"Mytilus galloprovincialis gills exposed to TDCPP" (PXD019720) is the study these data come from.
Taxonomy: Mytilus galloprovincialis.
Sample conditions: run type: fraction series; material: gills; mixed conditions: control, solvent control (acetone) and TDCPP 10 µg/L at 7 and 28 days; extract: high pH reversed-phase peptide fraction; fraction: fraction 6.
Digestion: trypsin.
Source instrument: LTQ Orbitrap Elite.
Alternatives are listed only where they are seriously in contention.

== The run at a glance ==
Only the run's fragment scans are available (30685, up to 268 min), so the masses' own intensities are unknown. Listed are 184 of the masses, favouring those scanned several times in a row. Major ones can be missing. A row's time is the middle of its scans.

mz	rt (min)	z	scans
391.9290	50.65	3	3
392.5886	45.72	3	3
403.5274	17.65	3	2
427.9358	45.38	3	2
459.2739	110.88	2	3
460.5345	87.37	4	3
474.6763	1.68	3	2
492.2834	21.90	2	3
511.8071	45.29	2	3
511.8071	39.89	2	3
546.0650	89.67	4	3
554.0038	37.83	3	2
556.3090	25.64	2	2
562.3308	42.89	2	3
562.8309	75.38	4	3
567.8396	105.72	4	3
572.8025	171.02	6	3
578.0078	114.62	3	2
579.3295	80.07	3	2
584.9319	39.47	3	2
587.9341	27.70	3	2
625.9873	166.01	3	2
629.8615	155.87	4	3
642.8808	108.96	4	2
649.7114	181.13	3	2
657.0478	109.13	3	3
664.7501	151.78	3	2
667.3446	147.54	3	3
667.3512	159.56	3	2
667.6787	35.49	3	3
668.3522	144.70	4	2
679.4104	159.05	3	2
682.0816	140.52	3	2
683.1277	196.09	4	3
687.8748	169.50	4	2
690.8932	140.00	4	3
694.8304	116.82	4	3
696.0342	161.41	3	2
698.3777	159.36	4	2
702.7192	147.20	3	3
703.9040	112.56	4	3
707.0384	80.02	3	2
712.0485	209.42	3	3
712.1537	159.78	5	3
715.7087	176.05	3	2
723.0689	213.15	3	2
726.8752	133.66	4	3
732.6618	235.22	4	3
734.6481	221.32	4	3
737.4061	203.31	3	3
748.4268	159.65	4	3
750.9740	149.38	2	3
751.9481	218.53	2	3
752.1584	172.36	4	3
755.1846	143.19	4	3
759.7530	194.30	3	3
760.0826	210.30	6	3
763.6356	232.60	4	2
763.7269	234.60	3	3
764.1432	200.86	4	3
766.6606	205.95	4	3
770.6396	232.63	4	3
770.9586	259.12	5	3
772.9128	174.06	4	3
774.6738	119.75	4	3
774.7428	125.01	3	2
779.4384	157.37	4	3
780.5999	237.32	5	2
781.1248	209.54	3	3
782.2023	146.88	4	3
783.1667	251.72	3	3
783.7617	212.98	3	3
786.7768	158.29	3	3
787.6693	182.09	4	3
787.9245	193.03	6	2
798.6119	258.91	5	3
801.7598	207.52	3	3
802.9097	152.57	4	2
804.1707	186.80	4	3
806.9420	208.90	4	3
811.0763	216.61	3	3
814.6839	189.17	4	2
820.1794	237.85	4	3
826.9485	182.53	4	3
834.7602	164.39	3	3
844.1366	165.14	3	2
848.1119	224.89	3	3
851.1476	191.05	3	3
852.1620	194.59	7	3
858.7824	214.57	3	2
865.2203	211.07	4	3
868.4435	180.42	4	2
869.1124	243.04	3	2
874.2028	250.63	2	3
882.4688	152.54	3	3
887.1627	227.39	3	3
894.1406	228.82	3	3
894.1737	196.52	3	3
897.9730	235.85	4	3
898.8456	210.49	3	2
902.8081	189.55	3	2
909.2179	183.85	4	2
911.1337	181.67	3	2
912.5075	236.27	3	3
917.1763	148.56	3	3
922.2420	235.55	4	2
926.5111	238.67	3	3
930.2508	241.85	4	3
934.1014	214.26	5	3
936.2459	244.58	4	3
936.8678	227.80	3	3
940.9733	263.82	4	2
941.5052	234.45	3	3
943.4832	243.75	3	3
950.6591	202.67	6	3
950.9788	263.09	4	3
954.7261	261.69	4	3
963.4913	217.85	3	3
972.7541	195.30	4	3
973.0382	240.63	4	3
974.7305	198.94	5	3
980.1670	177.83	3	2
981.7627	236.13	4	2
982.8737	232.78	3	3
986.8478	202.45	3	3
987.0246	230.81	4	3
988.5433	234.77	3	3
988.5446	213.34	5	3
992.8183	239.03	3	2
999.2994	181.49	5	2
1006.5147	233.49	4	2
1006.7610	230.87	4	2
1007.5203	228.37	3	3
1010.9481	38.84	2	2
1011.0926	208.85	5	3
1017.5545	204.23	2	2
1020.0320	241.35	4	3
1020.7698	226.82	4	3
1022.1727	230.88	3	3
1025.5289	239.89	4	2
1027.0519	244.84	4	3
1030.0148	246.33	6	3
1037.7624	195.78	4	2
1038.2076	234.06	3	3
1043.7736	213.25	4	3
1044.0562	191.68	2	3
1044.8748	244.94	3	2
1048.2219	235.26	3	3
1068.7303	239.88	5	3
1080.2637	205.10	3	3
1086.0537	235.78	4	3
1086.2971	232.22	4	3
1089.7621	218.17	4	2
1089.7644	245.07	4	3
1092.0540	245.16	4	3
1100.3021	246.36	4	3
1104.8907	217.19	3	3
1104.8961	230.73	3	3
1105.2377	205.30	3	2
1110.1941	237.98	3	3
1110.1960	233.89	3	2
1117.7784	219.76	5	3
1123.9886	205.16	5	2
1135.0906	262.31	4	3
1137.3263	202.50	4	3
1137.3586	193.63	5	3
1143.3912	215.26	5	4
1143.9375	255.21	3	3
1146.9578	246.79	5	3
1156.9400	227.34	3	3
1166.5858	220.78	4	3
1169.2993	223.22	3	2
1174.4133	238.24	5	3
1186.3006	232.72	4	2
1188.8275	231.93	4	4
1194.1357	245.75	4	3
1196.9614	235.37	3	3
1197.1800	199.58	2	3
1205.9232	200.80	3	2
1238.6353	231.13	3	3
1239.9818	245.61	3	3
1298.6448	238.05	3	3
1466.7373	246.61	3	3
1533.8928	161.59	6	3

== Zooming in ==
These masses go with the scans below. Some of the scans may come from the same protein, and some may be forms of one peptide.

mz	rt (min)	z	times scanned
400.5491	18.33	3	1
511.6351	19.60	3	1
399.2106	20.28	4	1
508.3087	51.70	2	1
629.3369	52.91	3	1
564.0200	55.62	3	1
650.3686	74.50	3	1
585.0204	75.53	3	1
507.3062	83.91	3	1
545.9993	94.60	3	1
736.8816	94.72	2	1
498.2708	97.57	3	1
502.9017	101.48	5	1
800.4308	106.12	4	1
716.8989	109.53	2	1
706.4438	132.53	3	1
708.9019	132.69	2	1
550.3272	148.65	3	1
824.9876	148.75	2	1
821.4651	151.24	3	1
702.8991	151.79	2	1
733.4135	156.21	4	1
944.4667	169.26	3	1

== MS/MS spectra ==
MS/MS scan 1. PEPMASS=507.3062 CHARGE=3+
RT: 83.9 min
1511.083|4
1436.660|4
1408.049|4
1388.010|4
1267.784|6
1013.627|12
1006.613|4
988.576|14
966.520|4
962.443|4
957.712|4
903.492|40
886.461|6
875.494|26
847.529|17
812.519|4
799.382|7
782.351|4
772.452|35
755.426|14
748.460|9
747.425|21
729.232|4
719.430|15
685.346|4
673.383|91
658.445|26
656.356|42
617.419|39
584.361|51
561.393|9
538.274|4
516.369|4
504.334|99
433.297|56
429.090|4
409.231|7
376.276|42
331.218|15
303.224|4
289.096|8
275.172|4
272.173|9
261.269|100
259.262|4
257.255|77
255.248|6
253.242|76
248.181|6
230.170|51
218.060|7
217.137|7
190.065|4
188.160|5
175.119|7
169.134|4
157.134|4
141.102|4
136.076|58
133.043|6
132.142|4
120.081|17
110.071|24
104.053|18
Marked peaks:
| m/z | ion |
|---|---|
| 376.28 | y1 +K(+229.16) |
| 433.30 | y2 +G |
| 504.33 | y3 +A |
| 617.42 | y4 +L |
| 748.46 | y5 +M |
| 847.53 | y6 +V |
| 673.38 | b4 |
| 772.45 | b5 +V |
| 903.49 | b6 +M |
| 656.36 | b4-NH3 |
| 755.43 | b5-NH3 |
| 886.46 | b6-NH3 |
| 875.49 | a6 |
| 104.05 | immonium M |
| 230.17 | cleaved tag |
Putative IDs:
1) (+229.16)-RATDVMLAGK(+229.16)	confident, 99%

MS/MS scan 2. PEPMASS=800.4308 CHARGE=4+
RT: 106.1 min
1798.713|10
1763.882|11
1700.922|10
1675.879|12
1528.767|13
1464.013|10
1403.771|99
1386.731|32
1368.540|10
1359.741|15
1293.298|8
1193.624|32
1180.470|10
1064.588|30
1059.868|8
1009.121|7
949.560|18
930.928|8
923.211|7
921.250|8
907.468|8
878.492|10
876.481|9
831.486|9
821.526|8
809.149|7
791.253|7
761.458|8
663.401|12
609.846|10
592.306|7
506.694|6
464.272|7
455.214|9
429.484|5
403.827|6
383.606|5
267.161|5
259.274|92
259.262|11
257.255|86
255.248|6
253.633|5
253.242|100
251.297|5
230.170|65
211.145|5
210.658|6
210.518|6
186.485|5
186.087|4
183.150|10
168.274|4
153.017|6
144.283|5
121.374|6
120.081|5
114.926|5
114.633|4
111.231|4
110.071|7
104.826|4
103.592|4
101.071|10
Marked peaks:
| m/z | ion |
|---|---|
| 949.56 | y6 |
| 1064.59 | y7 +D |
| 1193.62 | y8 +E |
| 1403.77 | y10 +PL |
| 1675.88 | y13 +SGQ |
| 464.27 | b2 +(+229.16)-SF |
| 821.53 | b3 +K(+229.16) |
| 609.85 | b7^2 |
| 831.49 | y5-NH3 |
| 1386.73 | y10-NH3 |
| 455.21 | internal-PLED |
| 101.07 | immonium Q |
| 120.08 | immonium F |
| 230.17 | cleaved tag |
Putative IDs:
1) (+229.16)-SFK(+229.16)PDNAAFSSGQPLEDTTTNRK(+229.16)	fairly confident, 90%

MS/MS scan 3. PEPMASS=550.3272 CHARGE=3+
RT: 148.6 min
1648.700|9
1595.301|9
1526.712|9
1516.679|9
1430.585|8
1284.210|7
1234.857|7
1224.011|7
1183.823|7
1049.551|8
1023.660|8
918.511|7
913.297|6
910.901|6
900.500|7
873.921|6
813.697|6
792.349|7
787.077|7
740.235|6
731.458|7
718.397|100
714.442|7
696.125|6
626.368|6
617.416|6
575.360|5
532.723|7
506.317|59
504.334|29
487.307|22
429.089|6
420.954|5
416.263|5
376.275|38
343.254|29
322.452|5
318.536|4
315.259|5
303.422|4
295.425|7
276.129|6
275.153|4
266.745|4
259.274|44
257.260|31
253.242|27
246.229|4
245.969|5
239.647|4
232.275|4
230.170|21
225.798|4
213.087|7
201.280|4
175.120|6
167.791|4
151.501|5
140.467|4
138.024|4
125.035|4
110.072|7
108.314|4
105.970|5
Marked peaks:
| m/z | ion |
|---|---|
| 376.28 | y1 +K(+229.16) |
| 504.33 | y2 +Q |
| 617.42 | y3 +L |
| 731.46 | y4 +N |
| 343.25 | b1 +(+229.16)-L |
| 506.32 | b2 +Y |
| 718.40 | b4 +PD |
| 918.51 | b6 +LS |
| 487.31 | y2-NH3 |
| 900.50 | b6-H2O |
| 315.26 | a1 |
| 213.09 | internal-PD |
| 230.17 | cleaved tag |
Putative IDs:
1) (+229.16)-LYPDLSNLQK(+229.16)	confident, 99%

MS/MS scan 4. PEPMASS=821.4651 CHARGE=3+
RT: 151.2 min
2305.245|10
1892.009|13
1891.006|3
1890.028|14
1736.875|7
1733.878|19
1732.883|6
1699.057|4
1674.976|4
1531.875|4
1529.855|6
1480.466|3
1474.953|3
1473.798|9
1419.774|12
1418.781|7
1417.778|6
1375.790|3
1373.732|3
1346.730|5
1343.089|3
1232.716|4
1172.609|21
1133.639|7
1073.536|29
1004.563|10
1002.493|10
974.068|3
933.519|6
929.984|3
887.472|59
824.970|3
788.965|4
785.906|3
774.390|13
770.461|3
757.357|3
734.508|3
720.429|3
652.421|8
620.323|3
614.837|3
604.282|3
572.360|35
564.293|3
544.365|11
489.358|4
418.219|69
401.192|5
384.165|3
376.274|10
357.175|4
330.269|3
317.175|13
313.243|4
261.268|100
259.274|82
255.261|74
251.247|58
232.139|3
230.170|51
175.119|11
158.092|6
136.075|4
Marked peaks:
| m/z | ion |
|---|---|
| 175.12 | y1 +R |
| 232.14 | y2 +G |
| 418.22 | y3 +W |
| 604.28 | y5 +AD |
| 774.39 | y7 +GL |
| 887.47 | y8 +I |
| 1002.49 | y9 +D |
| 1073.54 | y10 +A |
| 1172.61 | y11 +V |
| 1529.86 | y12 +K(+229.16) |
| 1891.01 | y15 +PTY |
| 572.36 | b3 +(+42.01)-TAK(+229.16) |
| 770.46 | b5 +PT |
| 933.52 | b6 +Y |
| 158.09 | y1-NH3 |
| 401.19 | y3-NH3 |
| 757.36 | y7-NH3 |
| 544.37 | a3 |
| 357.18 | internal-ADIG |
| 136.08 | immonium Y |
| 230.17 | cleaved tag |
Putative IDs:
1) (+42.01)-TAK(+229.16)PTYK(+229.16)VADIGLADWGR	confident, 99%

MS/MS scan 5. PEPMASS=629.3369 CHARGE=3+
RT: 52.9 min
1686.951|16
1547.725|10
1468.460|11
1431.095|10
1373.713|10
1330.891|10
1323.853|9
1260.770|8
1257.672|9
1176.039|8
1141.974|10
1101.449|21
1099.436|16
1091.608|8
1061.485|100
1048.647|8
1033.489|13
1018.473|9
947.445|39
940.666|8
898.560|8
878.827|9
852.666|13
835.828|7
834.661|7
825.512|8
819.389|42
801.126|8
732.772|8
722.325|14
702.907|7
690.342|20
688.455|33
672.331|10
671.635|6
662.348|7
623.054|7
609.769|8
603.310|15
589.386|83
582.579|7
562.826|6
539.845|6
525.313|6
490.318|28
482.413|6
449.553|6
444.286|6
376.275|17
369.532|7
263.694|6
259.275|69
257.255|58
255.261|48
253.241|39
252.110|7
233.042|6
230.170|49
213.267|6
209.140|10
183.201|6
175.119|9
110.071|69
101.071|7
Marked peaks:
| m/z | ion |
|---|---|
| 376.28 | y1 +K(+229.16) |
| 490.32 | y2 +N |
| 589.39 | y3 +V |
| 688.46 | y4 +V |
| 825.51 | y5 +H |
| 603.31 | b4 |
| 690.34 | b5 +S |
| 819.39 | b6 +E |
| 947.45 | b7 +Q |
| 1061.49 | b8 +N |
| 662.35 | y10-NH3^2 |
| 672.33 | b5-H2O |
| 1033.49 | a8 |
| 252.11 | internal-NH |
| 101.07 | immonium Q |
| 110.07 | immonium H |
| 230.17 | cleaved tag |
Putative IDs:
1) (+229.16)-VC(+57.02)GGSEQNHVVNK(+229.16)	confident, 99%

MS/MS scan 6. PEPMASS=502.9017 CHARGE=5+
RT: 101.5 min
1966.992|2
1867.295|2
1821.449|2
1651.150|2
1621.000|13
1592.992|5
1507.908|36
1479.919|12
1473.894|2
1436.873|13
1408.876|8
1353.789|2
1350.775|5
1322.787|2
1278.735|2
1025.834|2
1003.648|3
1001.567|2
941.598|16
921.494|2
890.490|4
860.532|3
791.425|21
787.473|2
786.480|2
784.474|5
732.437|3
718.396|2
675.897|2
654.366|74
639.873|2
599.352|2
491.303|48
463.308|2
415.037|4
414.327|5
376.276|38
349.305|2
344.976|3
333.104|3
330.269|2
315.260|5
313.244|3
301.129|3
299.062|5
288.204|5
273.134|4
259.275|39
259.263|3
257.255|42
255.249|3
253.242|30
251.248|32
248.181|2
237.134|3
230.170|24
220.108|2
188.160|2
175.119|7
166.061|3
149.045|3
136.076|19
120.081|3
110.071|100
Marked peaks:
| m/z | ion |
|---|---|
| 376.28 | y1 +K(+229.16) |
| 491.30 | y2 +D |
| 654.37 | y3 +Y |
| 791.43 | y4 +H |
| 890.49 | y5 +V |
| 1436.87 | b6 |
| 1507.91 | b7 +A |
| 1621.00 | b8 +I |
| 860.53 | b9^2 +V |
| 1408.88 | a6 |
| 1479.92 | a7 |
| 1592.99 | a8 |
| 237.13 | internal-VH |
| 273.13 | internal-HY-CO |
| 301.13 | internal-HY |
| 110.07 | immonium H |
| 120.08 | immonium F |
| 136.08 | immonium Y |
| 230.17 | cleaved tag |
Putative IDs:
1) (+229.16)-K(+229.16)K(+229.16)DFETAIVHYDK(+229.16)	confident, 99%

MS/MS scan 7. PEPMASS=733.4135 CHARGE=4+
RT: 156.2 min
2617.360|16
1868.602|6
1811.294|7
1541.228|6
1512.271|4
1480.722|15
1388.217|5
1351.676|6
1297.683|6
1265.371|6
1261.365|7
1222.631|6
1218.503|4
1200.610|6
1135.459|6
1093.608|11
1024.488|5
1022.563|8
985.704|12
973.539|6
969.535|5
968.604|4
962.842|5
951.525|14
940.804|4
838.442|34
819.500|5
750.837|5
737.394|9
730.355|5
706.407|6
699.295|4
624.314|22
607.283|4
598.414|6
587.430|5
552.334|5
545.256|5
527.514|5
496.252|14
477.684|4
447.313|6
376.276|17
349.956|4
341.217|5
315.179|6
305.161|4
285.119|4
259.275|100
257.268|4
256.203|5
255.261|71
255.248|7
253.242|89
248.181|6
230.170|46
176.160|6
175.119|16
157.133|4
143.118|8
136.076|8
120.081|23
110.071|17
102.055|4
Marked peaks:
| m/z | ion |
|---|---|
| 175.12 | y1 +R |
| 496.25 | y4 +SSF |
| 624.31 | y5 +Q |
| 737.39 | y6 +I |
| 838.44 | y7 +T |
| 951.53 | y8 +L |
| 1022.56 | y9 +A |
| 1093.61 | y10 +A |
| 1222.63 | y11 +E |
| 1351.68 | y12 +E |
| 1480.72 | y13 +E |
| 587.43 | b1 +(+229.16)-K(+229.16) |
| 305.16 | y2-NH3 |
| 607.28 | y5-NH3 |
| 102.06 | immonium E |
| 120.08 | immonium F |
| 230.17 | cleaved tag |
Putative IDs:
1) (+229.16)-K(+229.16)FEVMK(+229.16)EEEAALTIQSSFR	confident, 99%

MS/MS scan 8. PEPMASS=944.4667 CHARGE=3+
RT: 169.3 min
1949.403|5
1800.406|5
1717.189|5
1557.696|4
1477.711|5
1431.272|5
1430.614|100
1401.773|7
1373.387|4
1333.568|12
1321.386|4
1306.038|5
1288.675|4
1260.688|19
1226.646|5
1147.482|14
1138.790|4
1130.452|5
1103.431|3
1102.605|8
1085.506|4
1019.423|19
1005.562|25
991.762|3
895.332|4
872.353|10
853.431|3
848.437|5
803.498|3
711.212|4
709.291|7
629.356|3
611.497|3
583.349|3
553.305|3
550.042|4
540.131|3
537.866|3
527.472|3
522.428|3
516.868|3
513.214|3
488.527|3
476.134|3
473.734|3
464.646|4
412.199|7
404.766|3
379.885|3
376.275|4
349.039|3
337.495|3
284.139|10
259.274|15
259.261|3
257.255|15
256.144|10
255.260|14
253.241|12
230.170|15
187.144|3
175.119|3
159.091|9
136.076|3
Marked peaks:
| m/z | ion |
|---|---|
| 175.12 | y1 +R |
| 709.29 | y6 |
| 872.35 | y7 +Y |
| 1019.42 | y8 +F |
| 1147.48 | y9 +Q |
| 1333.57 | y10 +W |
| 1430.61 | y11 +P |
| 803.50 | b3 +(+229.16)-K(+229.16)TD |
| 1005.56 | b5 +SD |
| 1102.61 | b6 +P |
| 1288.68 | b7 +W |
| 1401.77 | b8 +I |
| 1130.45 | y9-NH3 |
| 1260.69 | a7 |
| 256.14 | internal-PW-CO |
| 284.14 | internal-PW |
| 412.20 | internal-PWQ |
| 136.08 | immonium Y |
| 159.09 | immonium W |
| 230.17 | cleaved tag |
Putative IDs:
1) (+229.16)-K(+229.16)TDSDPWIPWQFYSASC(+57.02)ER	confident, 99%

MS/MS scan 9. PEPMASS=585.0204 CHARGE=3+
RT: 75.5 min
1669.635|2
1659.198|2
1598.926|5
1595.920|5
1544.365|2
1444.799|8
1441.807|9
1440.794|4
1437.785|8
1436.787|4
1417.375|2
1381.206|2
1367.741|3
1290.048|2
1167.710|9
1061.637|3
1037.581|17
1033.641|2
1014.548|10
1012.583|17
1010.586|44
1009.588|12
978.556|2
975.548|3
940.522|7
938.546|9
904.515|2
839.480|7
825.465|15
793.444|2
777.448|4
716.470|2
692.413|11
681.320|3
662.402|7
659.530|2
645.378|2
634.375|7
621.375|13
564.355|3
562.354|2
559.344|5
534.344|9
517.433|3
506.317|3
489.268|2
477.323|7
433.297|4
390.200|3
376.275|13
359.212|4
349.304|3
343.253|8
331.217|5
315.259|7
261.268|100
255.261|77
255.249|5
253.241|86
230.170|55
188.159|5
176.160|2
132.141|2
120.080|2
Marked peaks:
| m/z | ion |
|---|---|
| 376.28 | y1 +K(+229.16) |
| 477.32 | y2 +T |
| 564.36 | y3 +S |
| 621.38 | y4 +G |
| 692.41 | y5 +A |
| 839.48 | y6 +F |
| 940.52 | y7 +T |
| 1037.58 | y8 +P |
| 359.21 | b1 +(+229.16)-E |
| 716.47 | b2 +K(+229.16) |
| 1061.64 | b5 +PTF |
| 331.22 | a1 |
| 1033.64 | a5 |
| 120.08 | immonium F |
| 230.17 | cleaved tag |
Putative IDs:
1) (+229.16)-EK(+229.16)PTFAGSTK(+229.16)	fairly confident, 90%

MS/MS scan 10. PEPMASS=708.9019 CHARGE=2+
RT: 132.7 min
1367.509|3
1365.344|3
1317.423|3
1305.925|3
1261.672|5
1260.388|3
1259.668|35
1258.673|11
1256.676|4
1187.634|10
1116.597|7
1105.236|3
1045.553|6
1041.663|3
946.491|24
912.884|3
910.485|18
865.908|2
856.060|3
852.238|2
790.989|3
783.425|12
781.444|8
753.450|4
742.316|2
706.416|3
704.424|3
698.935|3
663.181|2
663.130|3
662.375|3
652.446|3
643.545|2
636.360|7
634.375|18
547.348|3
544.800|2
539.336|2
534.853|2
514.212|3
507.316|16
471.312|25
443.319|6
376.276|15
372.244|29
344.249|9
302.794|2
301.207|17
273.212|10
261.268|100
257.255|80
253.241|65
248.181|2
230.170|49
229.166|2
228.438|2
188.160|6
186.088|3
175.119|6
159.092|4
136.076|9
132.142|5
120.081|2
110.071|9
Marked peaks:
| m/z | ion |
|---|---|
| 376.28 | y1 +K(+229.16) |
| 507.32 | y2 +M |
| 636.36 | y3 +E |
| 783.43 | y4 +F |
| 946.49 | y5 +Y |
| 1045.55 | y6 +V |
| 1116.60 | y7 +A |
| 301.21 | b1 +(+229.16)-A |
| 372.24 | b2 +A |
| 471.31 | b3 +V |
| 634.38 | b4 +Y |
| 781.44 | b5 +F |
| 910.49 | b6 +E |
| 273.21 | a1 |
| 344.25 | a2 |
| 443.32 | a3 |
| 753.45 | a5 |
| 120.08 | immonium F |
| 136.08 | immonium Y |
| 230.17 | cleaved tag |
Putative IDs:
1) (+229.16)-AAVYFEMK(+229.16)	confident, 99%

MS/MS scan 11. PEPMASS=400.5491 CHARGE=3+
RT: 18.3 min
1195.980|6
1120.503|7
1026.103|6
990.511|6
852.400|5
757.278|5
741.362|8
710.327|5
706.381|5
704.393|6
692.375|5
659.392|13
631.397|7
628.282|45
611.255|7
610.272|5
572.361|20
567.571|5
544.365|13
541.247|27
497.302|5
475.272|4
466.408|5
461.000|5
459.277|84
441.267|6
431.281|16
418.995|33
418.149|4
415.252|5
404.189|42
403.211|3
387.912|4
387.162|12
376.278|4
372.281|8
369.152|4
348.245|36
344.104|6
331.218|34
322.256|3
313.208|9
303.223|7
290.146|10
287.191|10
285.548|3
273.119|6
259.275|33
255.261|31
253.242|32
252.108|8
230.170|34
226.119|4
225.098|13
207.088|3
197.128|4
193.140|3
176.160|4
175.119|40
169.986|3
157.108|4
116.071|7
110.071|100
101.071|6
Marked peaks:
| m/z | ion |
|---|---|
| 175.12 | y1 +R |
| 290.15 | y2 +D |
| 404.19 | y3 +N |
| 541.25 | y4 +H |
| 628.28 | y5 +S |
| 741.36 | y6 +L |
| 331.22 | b1 +(+229.16)-T |
| 459.28 | b2 +Q |
| 572.36 | b3 +L |
| 659.39 | b4 +S |
| 157.11 | y1-H2O |
| 273.12 | y2-NH3 |
| 387.16 | y3-NH3 |
| 610.27 | y5-H2O |
| 611.26 | y5-NH3 |
| 852.40 | y7-NH3 |
| 441.27 | b2-H2O |
| 303.22 | a1 |
| 431.28 | a2 |
| 544.37 | a3 |
| 631.40 | a4 |
| 207.09 | internal-SH-H2O |
| 225.10 | internal-SH |
| 252.11 | internal-HN |
| 101.07 | immonium Q |
| 110.07 | immonium H |
| 230.17 | cleaved tag |
Putative IDs:
1) (+229.16)-TQLSHNDR	confident, 99%

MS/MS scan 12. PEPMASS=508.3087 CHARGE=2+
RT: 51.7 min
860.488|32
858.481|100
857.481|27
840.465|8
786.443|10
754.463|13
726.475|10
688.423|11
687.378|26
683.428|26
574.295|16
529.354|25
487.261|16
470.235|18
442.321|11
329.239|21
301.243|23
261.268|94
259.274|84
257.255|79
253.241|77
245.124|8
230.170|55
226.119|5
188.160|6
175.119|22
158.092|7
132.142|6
Marked peaks:
| m/z | ion |
|---|---|
| 175.12 | y1 +R |
| 487.26 | y5 |
| 574.30 | y6 +S |
| 687.38 | y7 +I |
| 329.24 | b1 +(+229.16)-V |
| 442.32 | b2 +I |
| 529.35 | b3 +S |
| 683.43 | b5 +PG |
| 754.46 | b6 +A |
| 158.09 | y1-NH3 |
| 245.12 | y2-NH3 |
| 470.24 | y5-NH3 |
| 301.24 | a1 |
| 726.48 | a6 |
| 226.12 | internal-PGA |
| 230.17 | cleaved tag |
Putative IDs:
1) (+229.16)-VISPGASR	fairly confident, 95%

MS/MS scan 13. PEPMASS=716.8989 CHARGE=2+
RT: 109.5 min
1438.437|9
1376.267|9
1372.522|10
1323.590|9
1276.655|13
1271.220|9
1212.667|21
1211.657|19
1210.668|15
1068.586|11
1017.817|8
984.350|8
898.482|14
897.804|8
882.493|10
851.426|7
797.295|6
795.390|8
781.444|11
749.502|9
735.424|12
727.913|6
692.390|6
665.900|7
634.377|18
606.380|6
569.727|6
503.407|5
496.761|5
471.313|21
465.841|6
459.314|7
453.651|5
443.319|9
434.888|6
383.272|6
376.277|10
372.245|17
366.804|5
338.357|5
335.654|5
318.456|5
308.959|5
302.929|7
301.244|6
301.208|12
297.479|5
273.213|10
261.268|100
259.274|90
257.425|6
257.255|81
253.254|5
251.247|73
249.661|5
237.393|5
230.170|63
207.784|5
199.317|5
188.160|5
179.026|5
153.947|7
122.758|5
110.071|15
Compared with scan 10, the neutral mass is about 15.99 Da heavier. Recurring here: scan 10's b1, b2, b3, b4, b5 and y1.
Marked peaks:
| m/z | ion |
|---|---|
| 376.28 | y1 +K(+229.16) |
| 301.21 | b1 +(+229.16)-A |
| 372.25 | b2 +A |
| 471.31 | b3 +V |
| 634.38 | b4 +Y |
| 781.44 | b5 +F |
| 459.31 | y2-CH4SO |
| 735.42 | y4-CH4SO |
| 273.21 | a1 |
| 443.32 | a3 |
| 606.38 | a4 |
| 230.17 | cleaved tag |
Putative IDs:
1) (+229.16)-AAVYFEM(+15.99)K(+229.16)	fairly confident, 90%

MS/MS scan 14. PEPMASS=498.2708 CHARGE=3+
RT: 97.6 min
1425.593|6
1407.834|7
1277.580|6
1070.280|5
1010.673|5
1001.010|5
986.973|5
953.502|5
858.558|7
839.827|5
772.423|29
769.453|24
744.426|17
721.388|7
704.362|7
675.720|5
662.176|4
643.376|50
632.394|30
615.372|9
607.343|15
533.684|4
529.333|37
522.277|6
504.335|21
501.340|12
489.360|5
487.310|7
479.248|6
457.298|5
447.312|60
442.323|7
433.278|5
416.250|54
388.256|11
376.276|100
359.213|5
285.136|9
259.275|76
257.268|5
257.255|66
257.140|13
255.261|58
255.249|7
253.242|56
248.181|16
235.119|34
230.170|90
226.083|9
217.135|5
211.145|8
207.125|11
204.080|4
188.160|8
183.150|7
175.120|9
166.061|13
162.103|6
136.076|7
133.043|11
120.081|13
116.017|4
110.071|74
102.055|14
Marked peaks:
| m/z | ion |
|---|---|
| 376.28 | y1 +K(+229.16) |
| 447.31 | y2 +A |
| 607.34 | y3 +C(+57.02) |
| 721.39 | y4 +N |
| 416.25 | b1 +(+229.16)-W |
| 529.33 | b2 +I |
| 643.38 | b3 +N |
| 772.42 | b4 +E |
| 704.36 | y4-NH3 |
| 388.26 | a1 |
| 501.34 | a2 |
| 744.43 | a4 |
| 102.06 | immonium E |
| 133.04 | immonium C(cam) |
| 230.17 | cleaved tag |
Putative IDs:
1) (+229.16)-WINENC(+57.02)AK(+229.16)	confident, 99%

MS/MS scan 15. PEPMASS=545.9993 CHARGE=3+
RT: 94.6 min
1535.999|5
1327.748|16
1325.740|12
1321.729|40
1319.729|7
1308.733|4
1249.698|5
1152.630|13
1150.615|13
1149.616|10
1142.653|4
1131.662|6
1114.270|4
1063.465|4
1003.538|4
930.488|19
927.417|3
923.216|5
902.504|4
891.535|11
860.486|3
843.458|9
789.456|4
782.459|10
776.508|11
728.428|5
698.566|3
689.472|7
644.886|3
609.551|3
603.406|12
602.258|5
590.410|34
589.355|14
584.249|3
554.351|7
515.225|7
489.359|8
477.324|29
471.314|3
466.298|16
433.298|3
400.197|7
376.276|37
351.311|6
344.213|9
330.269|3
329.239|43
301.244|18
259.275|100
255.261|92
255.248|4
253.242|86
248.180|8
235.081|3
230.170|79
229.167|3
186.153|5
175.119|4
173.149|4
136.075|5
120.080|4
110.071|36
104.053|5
Marked peaks:
| m/z | ion |
|---|---|
| 376.28 | y1 +K(+229.16) |
| 477.32 | y2 +T |
| 590.41 | y3 +L |
| 689.47 | y4 +V |
| 776.51 | y5 +S |
| 891.54 | y6 +D |
| 329.24 | b1 +(+229.16)-V |
| 589.36 | b3 +PY |
| 860.49 | b5 +RD |
| 728.43 | b4-NH3 |
| 843.46 | b5-NH3 |
| 930.49 | b6-NH3 |
| 301.24 | a1 |
| 136.08 | immonium Y |
| 230.17 | cleaved tag |
Putative IDs:
1) (+229.16)-VPYRDSVLTK(+229.16)	confident, 99%

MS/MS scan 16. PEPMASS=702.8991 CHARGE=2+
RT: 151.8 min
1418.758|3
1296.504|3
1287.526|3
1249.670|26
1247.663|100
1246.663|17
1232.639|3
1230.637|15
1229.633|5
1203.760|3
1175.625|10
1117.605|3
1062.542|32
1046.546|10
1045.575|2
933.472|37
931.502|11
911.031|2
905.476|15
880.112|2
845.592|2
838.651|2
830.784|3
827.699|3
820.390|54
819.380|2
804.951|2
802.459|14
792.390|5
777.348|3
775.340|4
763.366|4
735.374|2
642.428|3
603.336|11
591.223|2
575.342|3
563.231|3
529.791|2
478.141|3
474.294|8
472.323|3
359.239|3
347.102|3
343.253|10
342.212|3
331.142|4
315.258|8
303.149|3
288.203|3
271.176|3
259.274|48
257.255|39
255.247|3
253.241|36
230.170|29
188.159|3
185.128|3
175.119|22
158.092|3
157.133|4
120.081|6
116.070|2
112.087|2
Marked peaks:
| m/z | ion |
|---|---|
| 175.12 | y1 +R |
| 288.20 | y2 +L |
| 359.24 | y3 +A |
| 472.32 | y4 +I |
| 642.43 | y6 +GI |
| 802.46 | y7 +C(+57.02) |
| 931.50 | y8 +E |
| 1062.54 | y9 +M |
| 343.25 | b1 +(+229.16)-L |
| 474.29 | b2 +M |
| 603.34 | b3 +E |
| 763.37 | b4 +C(+57.02) |
| 820.39 | b5 +G |
| 933.47 | b6 +I |
| 158.09 | y1-NH3 |
| 271.18 | y2-NH3 |
| 342.21 | y3-NH3 |
| 315.26 | a1 |
| 575.34 | a3 |
| 735.37 | a4 |
| 792.39 | a5 |
| 905.48 | a6 |
| 331.14 | internal-C(+57.02)GI |
| 347.10 | internal-EC(+57.02)G |
| 478.14 | internal-MEC(+57.02)G |
| 112.09 | immonium R-NH3 |
| 230.17 | cleaved tag |
Putative IDs:
1) (+229.16)-LMEC(+57.02)GIIALR	confident, 99%

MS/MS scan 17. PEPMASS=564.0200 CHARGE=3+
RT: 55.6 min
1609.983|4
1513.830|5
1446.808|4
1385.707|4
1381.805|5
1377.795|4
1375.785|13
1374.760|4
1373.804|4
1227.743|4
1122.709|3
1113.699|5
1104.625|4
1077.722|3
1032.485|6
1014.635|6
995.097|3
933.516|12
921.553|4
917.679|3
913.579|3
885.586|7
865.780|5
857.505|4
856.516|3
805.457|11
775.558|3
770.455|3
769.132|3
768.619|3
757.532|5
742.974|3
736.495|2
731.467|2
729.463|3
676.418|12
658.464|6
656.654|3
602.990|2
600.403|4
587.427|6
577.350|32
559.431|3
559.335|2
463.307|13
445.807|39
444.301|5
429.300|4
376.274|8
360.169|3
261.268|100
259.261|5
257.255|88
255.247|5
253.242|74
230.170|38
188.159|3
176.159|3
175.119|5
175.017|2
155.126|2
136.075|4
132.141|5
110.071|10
Marked peaks:
| m/z | ion |
|---|---|
| 376.27 | y1 +K(+229.16) |
| 463.31 | y2 +S |
| 577.35 | y3 +N |
| 676.42 | y4 +V |
| 805.46 | y5 +E |
| 933.52 | y6 +Q |
| 587.43 | b1 +(+229.16)-K(+229.16) |
| 658.46 | b2 +A |
| 757.53 | b3 +V |
| 885.59 | b4 +Q |
| 1014.64 | b5 +E |
| 1113.70 | b6 +V |
| 1227.74 | b7 +N |
| 559.34 | y3-H2O |
| 559.43 | a1 |
| 230.17 | cleaved tag |
Putative IDs:
1) (+229.16)-K(+229.16)AVQEVNSK(+229.16)	confident, 99%

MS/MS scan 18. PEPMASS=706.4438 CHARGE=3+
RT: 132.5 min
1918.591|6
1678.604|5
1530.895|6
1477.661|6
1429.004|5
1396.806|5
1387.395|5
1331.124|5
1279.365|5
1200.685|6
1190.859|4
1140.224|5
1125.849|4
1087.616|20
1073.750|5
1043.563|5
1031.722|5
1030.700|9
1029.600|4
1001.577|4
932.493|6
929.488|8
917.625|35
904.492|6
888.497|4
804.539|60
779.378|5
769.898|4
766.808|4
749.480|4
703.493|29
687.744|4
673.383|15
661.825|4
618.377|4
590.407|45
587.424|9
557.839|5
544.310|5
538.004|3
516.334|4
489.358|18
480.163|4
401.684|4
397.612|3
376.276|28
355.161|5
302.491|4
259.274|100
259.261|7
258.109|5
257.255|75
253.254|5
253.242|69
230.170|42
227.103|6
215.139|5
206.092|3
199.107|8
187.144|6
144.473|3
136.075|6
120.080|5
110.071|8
Marked peaks:
| m/z | ion |
|---|---|
| 376.28 | y1 +K(+229.16) |
| 489.36 | y2 +L |
| 590.41 | y3 +T |
| 703.49 | y4 +L |
| 804.54 | y5 +T |
| 917.63 | y6 +I |
| 1030.70 | y7 +I |
| 1530.90 | y11 |
| 587.42 | b1 +(+229.16)-K(+229.16) |
| 1087.62 | b5 |
| 544.31 | b5^2 |
| 1200.69 | b6 +I |
| 1396.81 | b8-H2O |
| 230.17 | cleaved tag |
Putative IDs:
1) (+229.16)-K(+229.16)QDQEIITLTLK(+229.16)	confident, 99%

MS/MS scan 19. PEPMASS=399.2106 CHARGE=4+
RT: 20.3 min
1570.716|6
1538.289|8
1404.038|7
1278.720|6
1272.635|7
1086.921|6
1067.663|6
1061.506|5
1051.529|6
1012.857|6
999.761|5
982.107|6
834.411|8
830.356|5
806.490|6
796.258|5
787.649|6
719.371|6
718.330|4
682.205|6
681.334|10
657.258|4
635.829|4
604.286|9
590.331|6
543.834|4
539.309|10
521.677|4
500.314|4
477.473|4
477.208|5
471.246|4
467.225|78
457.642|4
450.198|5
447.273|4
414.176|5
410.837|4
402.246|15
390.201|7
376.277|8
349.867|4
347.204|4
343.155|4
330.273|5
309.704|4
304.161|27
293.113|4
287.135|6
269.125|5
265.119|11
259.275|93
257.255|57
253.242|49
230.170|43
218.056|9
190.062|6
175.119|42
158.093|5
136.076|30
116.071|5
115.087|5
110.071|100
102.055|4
Marked peaks:
| m/z | ion |
|---|---|
| 175.12 | y1 +R |
| 304.16 | y2 +E |
| 467.23 | y3 +Y |
| 604.29 | y4 +H |
| 718.33 | y5 +N |
| 390.20 | b1 +(+229.16)-C(+57.02) |
| 158.09 | y1-NH3 |
| 287.14 | y2-NH3 |
| 450.20 | y3-NH3 |
| 102.06 | immonium E |
| 110.07 | immonium H |
| 136.08 | immonium Y |
| 230.17 | cleaved tag |
Putative IDs:
1) (+229.16)-C(+57.02)K(+229.16)ENHYER	confident, 99%

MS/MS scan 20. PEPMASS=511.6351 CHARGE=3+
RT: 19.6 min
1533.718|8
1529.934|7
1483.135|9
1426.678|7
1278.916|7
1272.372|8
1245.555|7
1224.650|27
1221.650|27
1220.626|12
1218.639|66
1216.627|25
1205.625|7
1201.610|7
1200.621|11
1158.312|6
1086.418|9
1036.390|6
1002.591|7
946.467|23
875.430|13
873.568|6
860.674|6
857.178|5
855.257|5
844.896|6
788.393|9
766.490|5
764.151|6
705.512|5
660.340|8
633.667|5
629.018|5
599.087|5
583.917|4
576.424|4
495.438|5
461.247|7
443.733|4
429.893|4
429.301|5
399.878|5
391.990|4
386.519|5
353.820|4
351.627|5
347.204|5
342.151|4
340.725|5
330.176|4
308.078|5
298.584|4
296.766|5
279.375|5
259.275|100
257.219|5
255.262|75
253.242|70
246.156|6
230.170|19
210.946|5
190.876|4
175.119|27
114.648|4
Marked peaks:
| m/z | ion |
|---|---|
| 175.12 | y1 +R |
| 246.16 | y2 +A |
| 347.20 | y3 +T |
| 461.25 | y4 +N |
| 660.34 | y6 +AQ |
| 788.39 | y7 +Q |
| 875.43 | y8 +S |
| 946.47 | y9 +A |
| 873.57 | b4 |
| 330.18 | y3-NH3 |
| 230.17 | cleaved tag |
Putative IDs:
1) (+229.16)-K(+229.16)ASQAQNTAR	fairly confident, 90%

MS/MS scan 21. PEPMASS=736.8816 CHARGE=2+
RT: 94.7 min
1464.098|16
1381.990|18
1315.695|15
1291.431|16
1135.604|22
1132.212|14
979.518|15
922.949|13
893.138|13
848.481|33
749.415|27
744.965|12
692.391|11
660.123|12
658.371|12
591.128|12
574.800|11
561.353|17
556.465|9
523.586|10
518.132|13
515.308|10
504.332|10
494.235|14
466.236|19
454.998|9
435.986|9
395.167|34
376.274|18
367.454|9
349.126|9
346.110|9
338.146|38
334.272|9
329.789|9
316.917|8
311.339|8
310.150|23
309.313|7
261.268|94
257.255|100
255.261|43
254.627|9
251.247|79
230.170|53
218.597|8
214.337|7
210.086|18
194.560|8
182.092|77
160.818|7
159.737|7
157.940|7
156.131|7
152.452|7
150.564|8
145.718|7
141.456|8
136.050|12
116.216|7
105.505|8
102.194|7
Marked peaks: -
Putative IDs: none found

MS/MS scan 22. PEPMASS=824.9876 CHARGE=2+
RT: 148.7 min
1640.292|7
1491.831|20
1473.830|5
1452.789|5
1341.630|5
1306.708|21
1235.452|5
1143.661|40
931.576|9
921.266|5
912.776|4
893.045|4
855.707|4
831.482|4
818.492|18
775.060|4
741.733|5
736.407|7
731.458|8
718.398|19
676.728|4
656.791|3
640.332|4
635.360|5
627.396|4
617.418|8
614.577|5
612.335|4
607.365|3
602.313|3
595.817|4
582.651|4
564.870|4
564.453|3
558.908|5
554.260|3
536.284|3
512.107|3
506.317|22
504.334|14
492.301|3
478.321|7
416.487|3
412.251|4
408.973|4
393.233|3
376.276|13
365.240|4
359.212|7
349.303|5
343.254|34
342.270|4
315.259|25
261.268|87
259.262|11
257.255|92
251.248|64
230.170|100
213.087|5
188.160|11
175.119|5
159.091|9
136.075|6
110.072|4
Same neutral mass as scan 3, at another charge and at about the same time. The peaks in common include that scan's b1, b2, b4, y1, y2, y3 and y4.
Marked peaks:
| m/z | ion |
|---|---|
| 376.28 | y1 +K(+229.16) |
| 504.33 | y2 +Q |
| 617.42 | y3 +L |
| 731.46 | y4 +N |
| 818.49 | y5 +S |
| 931.58 | y6 +L |
| 1143.66 | y8 +PD |
| 1306.71 | y9 +Y |
| 343.25 | b1 +(+229.16)-L |
| 506.32 | b2 +Y |
| 718.40 | b4 +PD |
| 831.48 | b5 +L |
| 315.26 | a1 |
| 478.32 | a2 |
| 640.33 | internal-PDLSNL |
| 136.08 | immonium Y |
| 230.17 | cleaved tag |
Putative IDs:
1) (+229.16)-LYPDLSNLQK(+229.16)	confident, 99%

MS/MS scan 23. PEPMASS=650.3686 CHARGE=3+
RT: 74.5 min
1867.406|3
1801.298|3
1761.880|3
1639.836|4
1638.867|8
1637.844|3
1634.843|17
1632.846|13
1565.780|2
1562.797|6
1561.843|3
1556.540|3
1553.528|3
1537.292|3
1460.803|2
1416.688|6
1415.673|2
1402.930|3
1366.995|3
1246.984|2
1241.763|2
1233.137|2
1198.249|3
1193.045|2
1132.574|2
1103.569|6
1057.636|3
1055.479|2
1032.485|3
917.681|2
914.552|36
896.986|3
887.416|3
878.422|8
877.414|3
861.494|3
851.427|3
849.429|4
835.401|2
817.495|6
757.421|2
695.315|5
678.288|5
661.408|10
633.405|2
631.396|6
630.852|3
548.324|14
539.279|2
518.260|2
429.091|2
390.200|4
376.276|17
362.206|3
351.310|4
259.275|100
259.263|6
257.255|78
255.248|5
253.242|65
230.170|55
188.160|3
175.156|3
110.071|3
Marked peaks:
| m/z | ion |
|---|---|
| 376.28 | y1 +K(+229.16) |
| 548.32 | y3 +GD |
| 661.41 | y4 +I |
| 817.50 | y6 +GV |
| 914.55 | y7 +P |
| 390.20 | b1 +(+229.16)-C(+57.02) |
| 518.26 | b2 +Q |
| 678.29 | b3 +C(+57.02) |
| 362.21 | a1 |
| 230.17 | cleaved tag |
Putative IDs:
1) (+229.16)-C(+57.02)QC(+57.02)K(+229.16)PGVIGDK(+229.16)	confident, 99%

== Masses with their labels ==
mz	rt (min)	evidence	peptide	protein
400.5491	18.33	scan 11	(+229.16)-TQLSHNDR	Kinesin-like protein 6 (A0A8B6FW02)
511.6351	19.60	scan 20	(+229.16)-K(+229.16)ASQAQNTAR	Laminin, gamma 1 (A0A8B6GPC6)
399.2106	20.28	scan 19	(+229.16)-C(+57.02)K(+229.16)ENHYER	Laminin, gamma 1 (A0A8B6GPC6)
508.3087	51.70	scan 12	(+229.16)-VISPGASR	Troponin I (A0A8B6HST1)
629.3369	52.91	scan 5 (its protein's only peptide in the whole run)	(+229.16)-VC(+57.02)GGSEQNHVVNK(+229.16)	Ankyrin repeat domain-containing protein (A0A8B6FIP2) (rests on one peptide)
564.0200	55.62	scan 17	(+229.16)-K(+229.16)AVQEVNSK(+229.16)	Laminin, gamma 1 (A0A8B6GPC6)
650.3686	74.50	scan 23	(+229.16)-C(+57.02)QC(+57.02)K(+229.16)PGVIGDK(+229.16)	Laminin, gamma 1 (A0A8B6GPC6)
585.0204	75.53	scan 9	(+229.16)-EK(+229.16)PTFAGSTK(+229.16)	Peroxin-19 (A0A8B6H8H9)
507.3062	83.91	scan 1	(+229.16)-RATDVMLAGK(+229.16)	Adenosylhomocysteinase (A0A8B6DSL8)
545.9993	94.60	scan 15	(+229.16)-VPYRDSVLTK(+229.16)	Kinesin-like protein 6 (A0A8B6FW02)
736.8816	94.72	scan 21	not assigned	-
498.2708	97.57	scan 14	(+229.16)-WINENC(+57.02)AK(+229.16)	Adenosylhomocysteinase (A0A8B6DSL8)
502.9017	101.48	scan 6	(+229.16)-K(+229.16)K(+229.16)DFETAIVHYDK(+229.16)	Stress-induced-phosphoprotein 1 (A0A8B6HJH3)
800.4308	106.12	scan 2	(+229.16)-SFK(+229.16)PDNAAFSSGQPLEDTTTNRK(+229.16)	Uncharacterized protein (A0A8B6H2V7)
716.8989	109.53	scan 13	(+229.16)-AAVYFEM(+15.99)K(+229.16)	Stress-induced-phosphoprotein 1 (A0A8B6HJH3)
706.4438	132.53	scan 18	(+229.16)-K(+229.16)QDQEIITLTLK(+229.16)	Troponin I (A0A8B6HST1)
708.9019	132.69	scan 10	(+229.16)-AAVYFEMK(+229.16)	Stress-induced-phosphoprotein 1 (A0A8B6HJH3)
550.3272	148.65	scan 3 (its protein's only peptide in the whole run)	(+229.16)-LYPDLSNLQK(+229.16)	Copine C-terminal domain-containing protein (A0A8B6BPR3) (rests on one peptide)
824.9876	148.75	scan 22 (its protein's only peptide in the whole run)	(+229.16)-LYPDLSNLQK(+229.16)	Copine C-terminal domain-containing protein (A0A8B6BPR3) (rests on one peptide)
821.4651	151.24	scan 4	(+42.01)-TAK(+229.16)PTYK(+229.16)VADIGLADWGR	Adenosylhomocysteinase (A0A8B6DSL8)
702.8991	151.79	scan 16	(+229.16)-LMEC(+57.02)GIIALR	Stress-induced-phosphoprotein 1 (A0A8B6HJH3)
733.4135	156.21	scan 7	(+229.16)-K(+229.16)FEVMK(+229.16)EEEAALTIQSSFR	Peroxin-19 (A0A8B6H8H9)
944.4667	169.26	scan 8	(+229.16)-K(+229.16)TDSDPWIPWQFYSASC(+57.02)ER	Laminin, gamma 1 (A0A8B6GPC6)

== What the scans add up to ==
- Scans 1, 4 and 14: 3 peptides of Adenosylhomocysteinase (MGAL_10B091492, A0A8B6DSL8). These scans cover residues 2-19, 206-215 and 311-318 of its 433 residues.
- Scans 6, 10, 13 and 16: 3 peptides of Stress-induced-phosphoprotein 1 (MGAL_10B006565, A0A8B6HJH3). These scans cover residues 255-267, 283-290 and 548-557 of its 557 residues.
- Scans 7 and 9: 2 peptides of Peroxin-19 (MGAL_10B046529, A0A8B6H8H9). These scans cover residues 105-123 and 540-549 of its 797 residues.
- Scans 8, 17, 19, 20 and 23: 5 peptides of Laminin, gamma 1 (MGAL_10B079776, A0A8B6GPC6). These scans cover residues 186-204, 401-408, 435-445, 1129-1137 and 1526-1535 of its 1643 residues.
- Scans 11 and 15: 2 peptides of Kinesin-like protein 6 (MGAL_10B076304, A0A8B6FW02). These scans cover residues 281-290 and 515-522 of its 1037 residues.
- Scans 12 and 18: 2 peptides of Troponin I (MGAL_10B028656, A0A8B6HST1). These scans cover residues 361-368 and 699-710 of its 768 residues.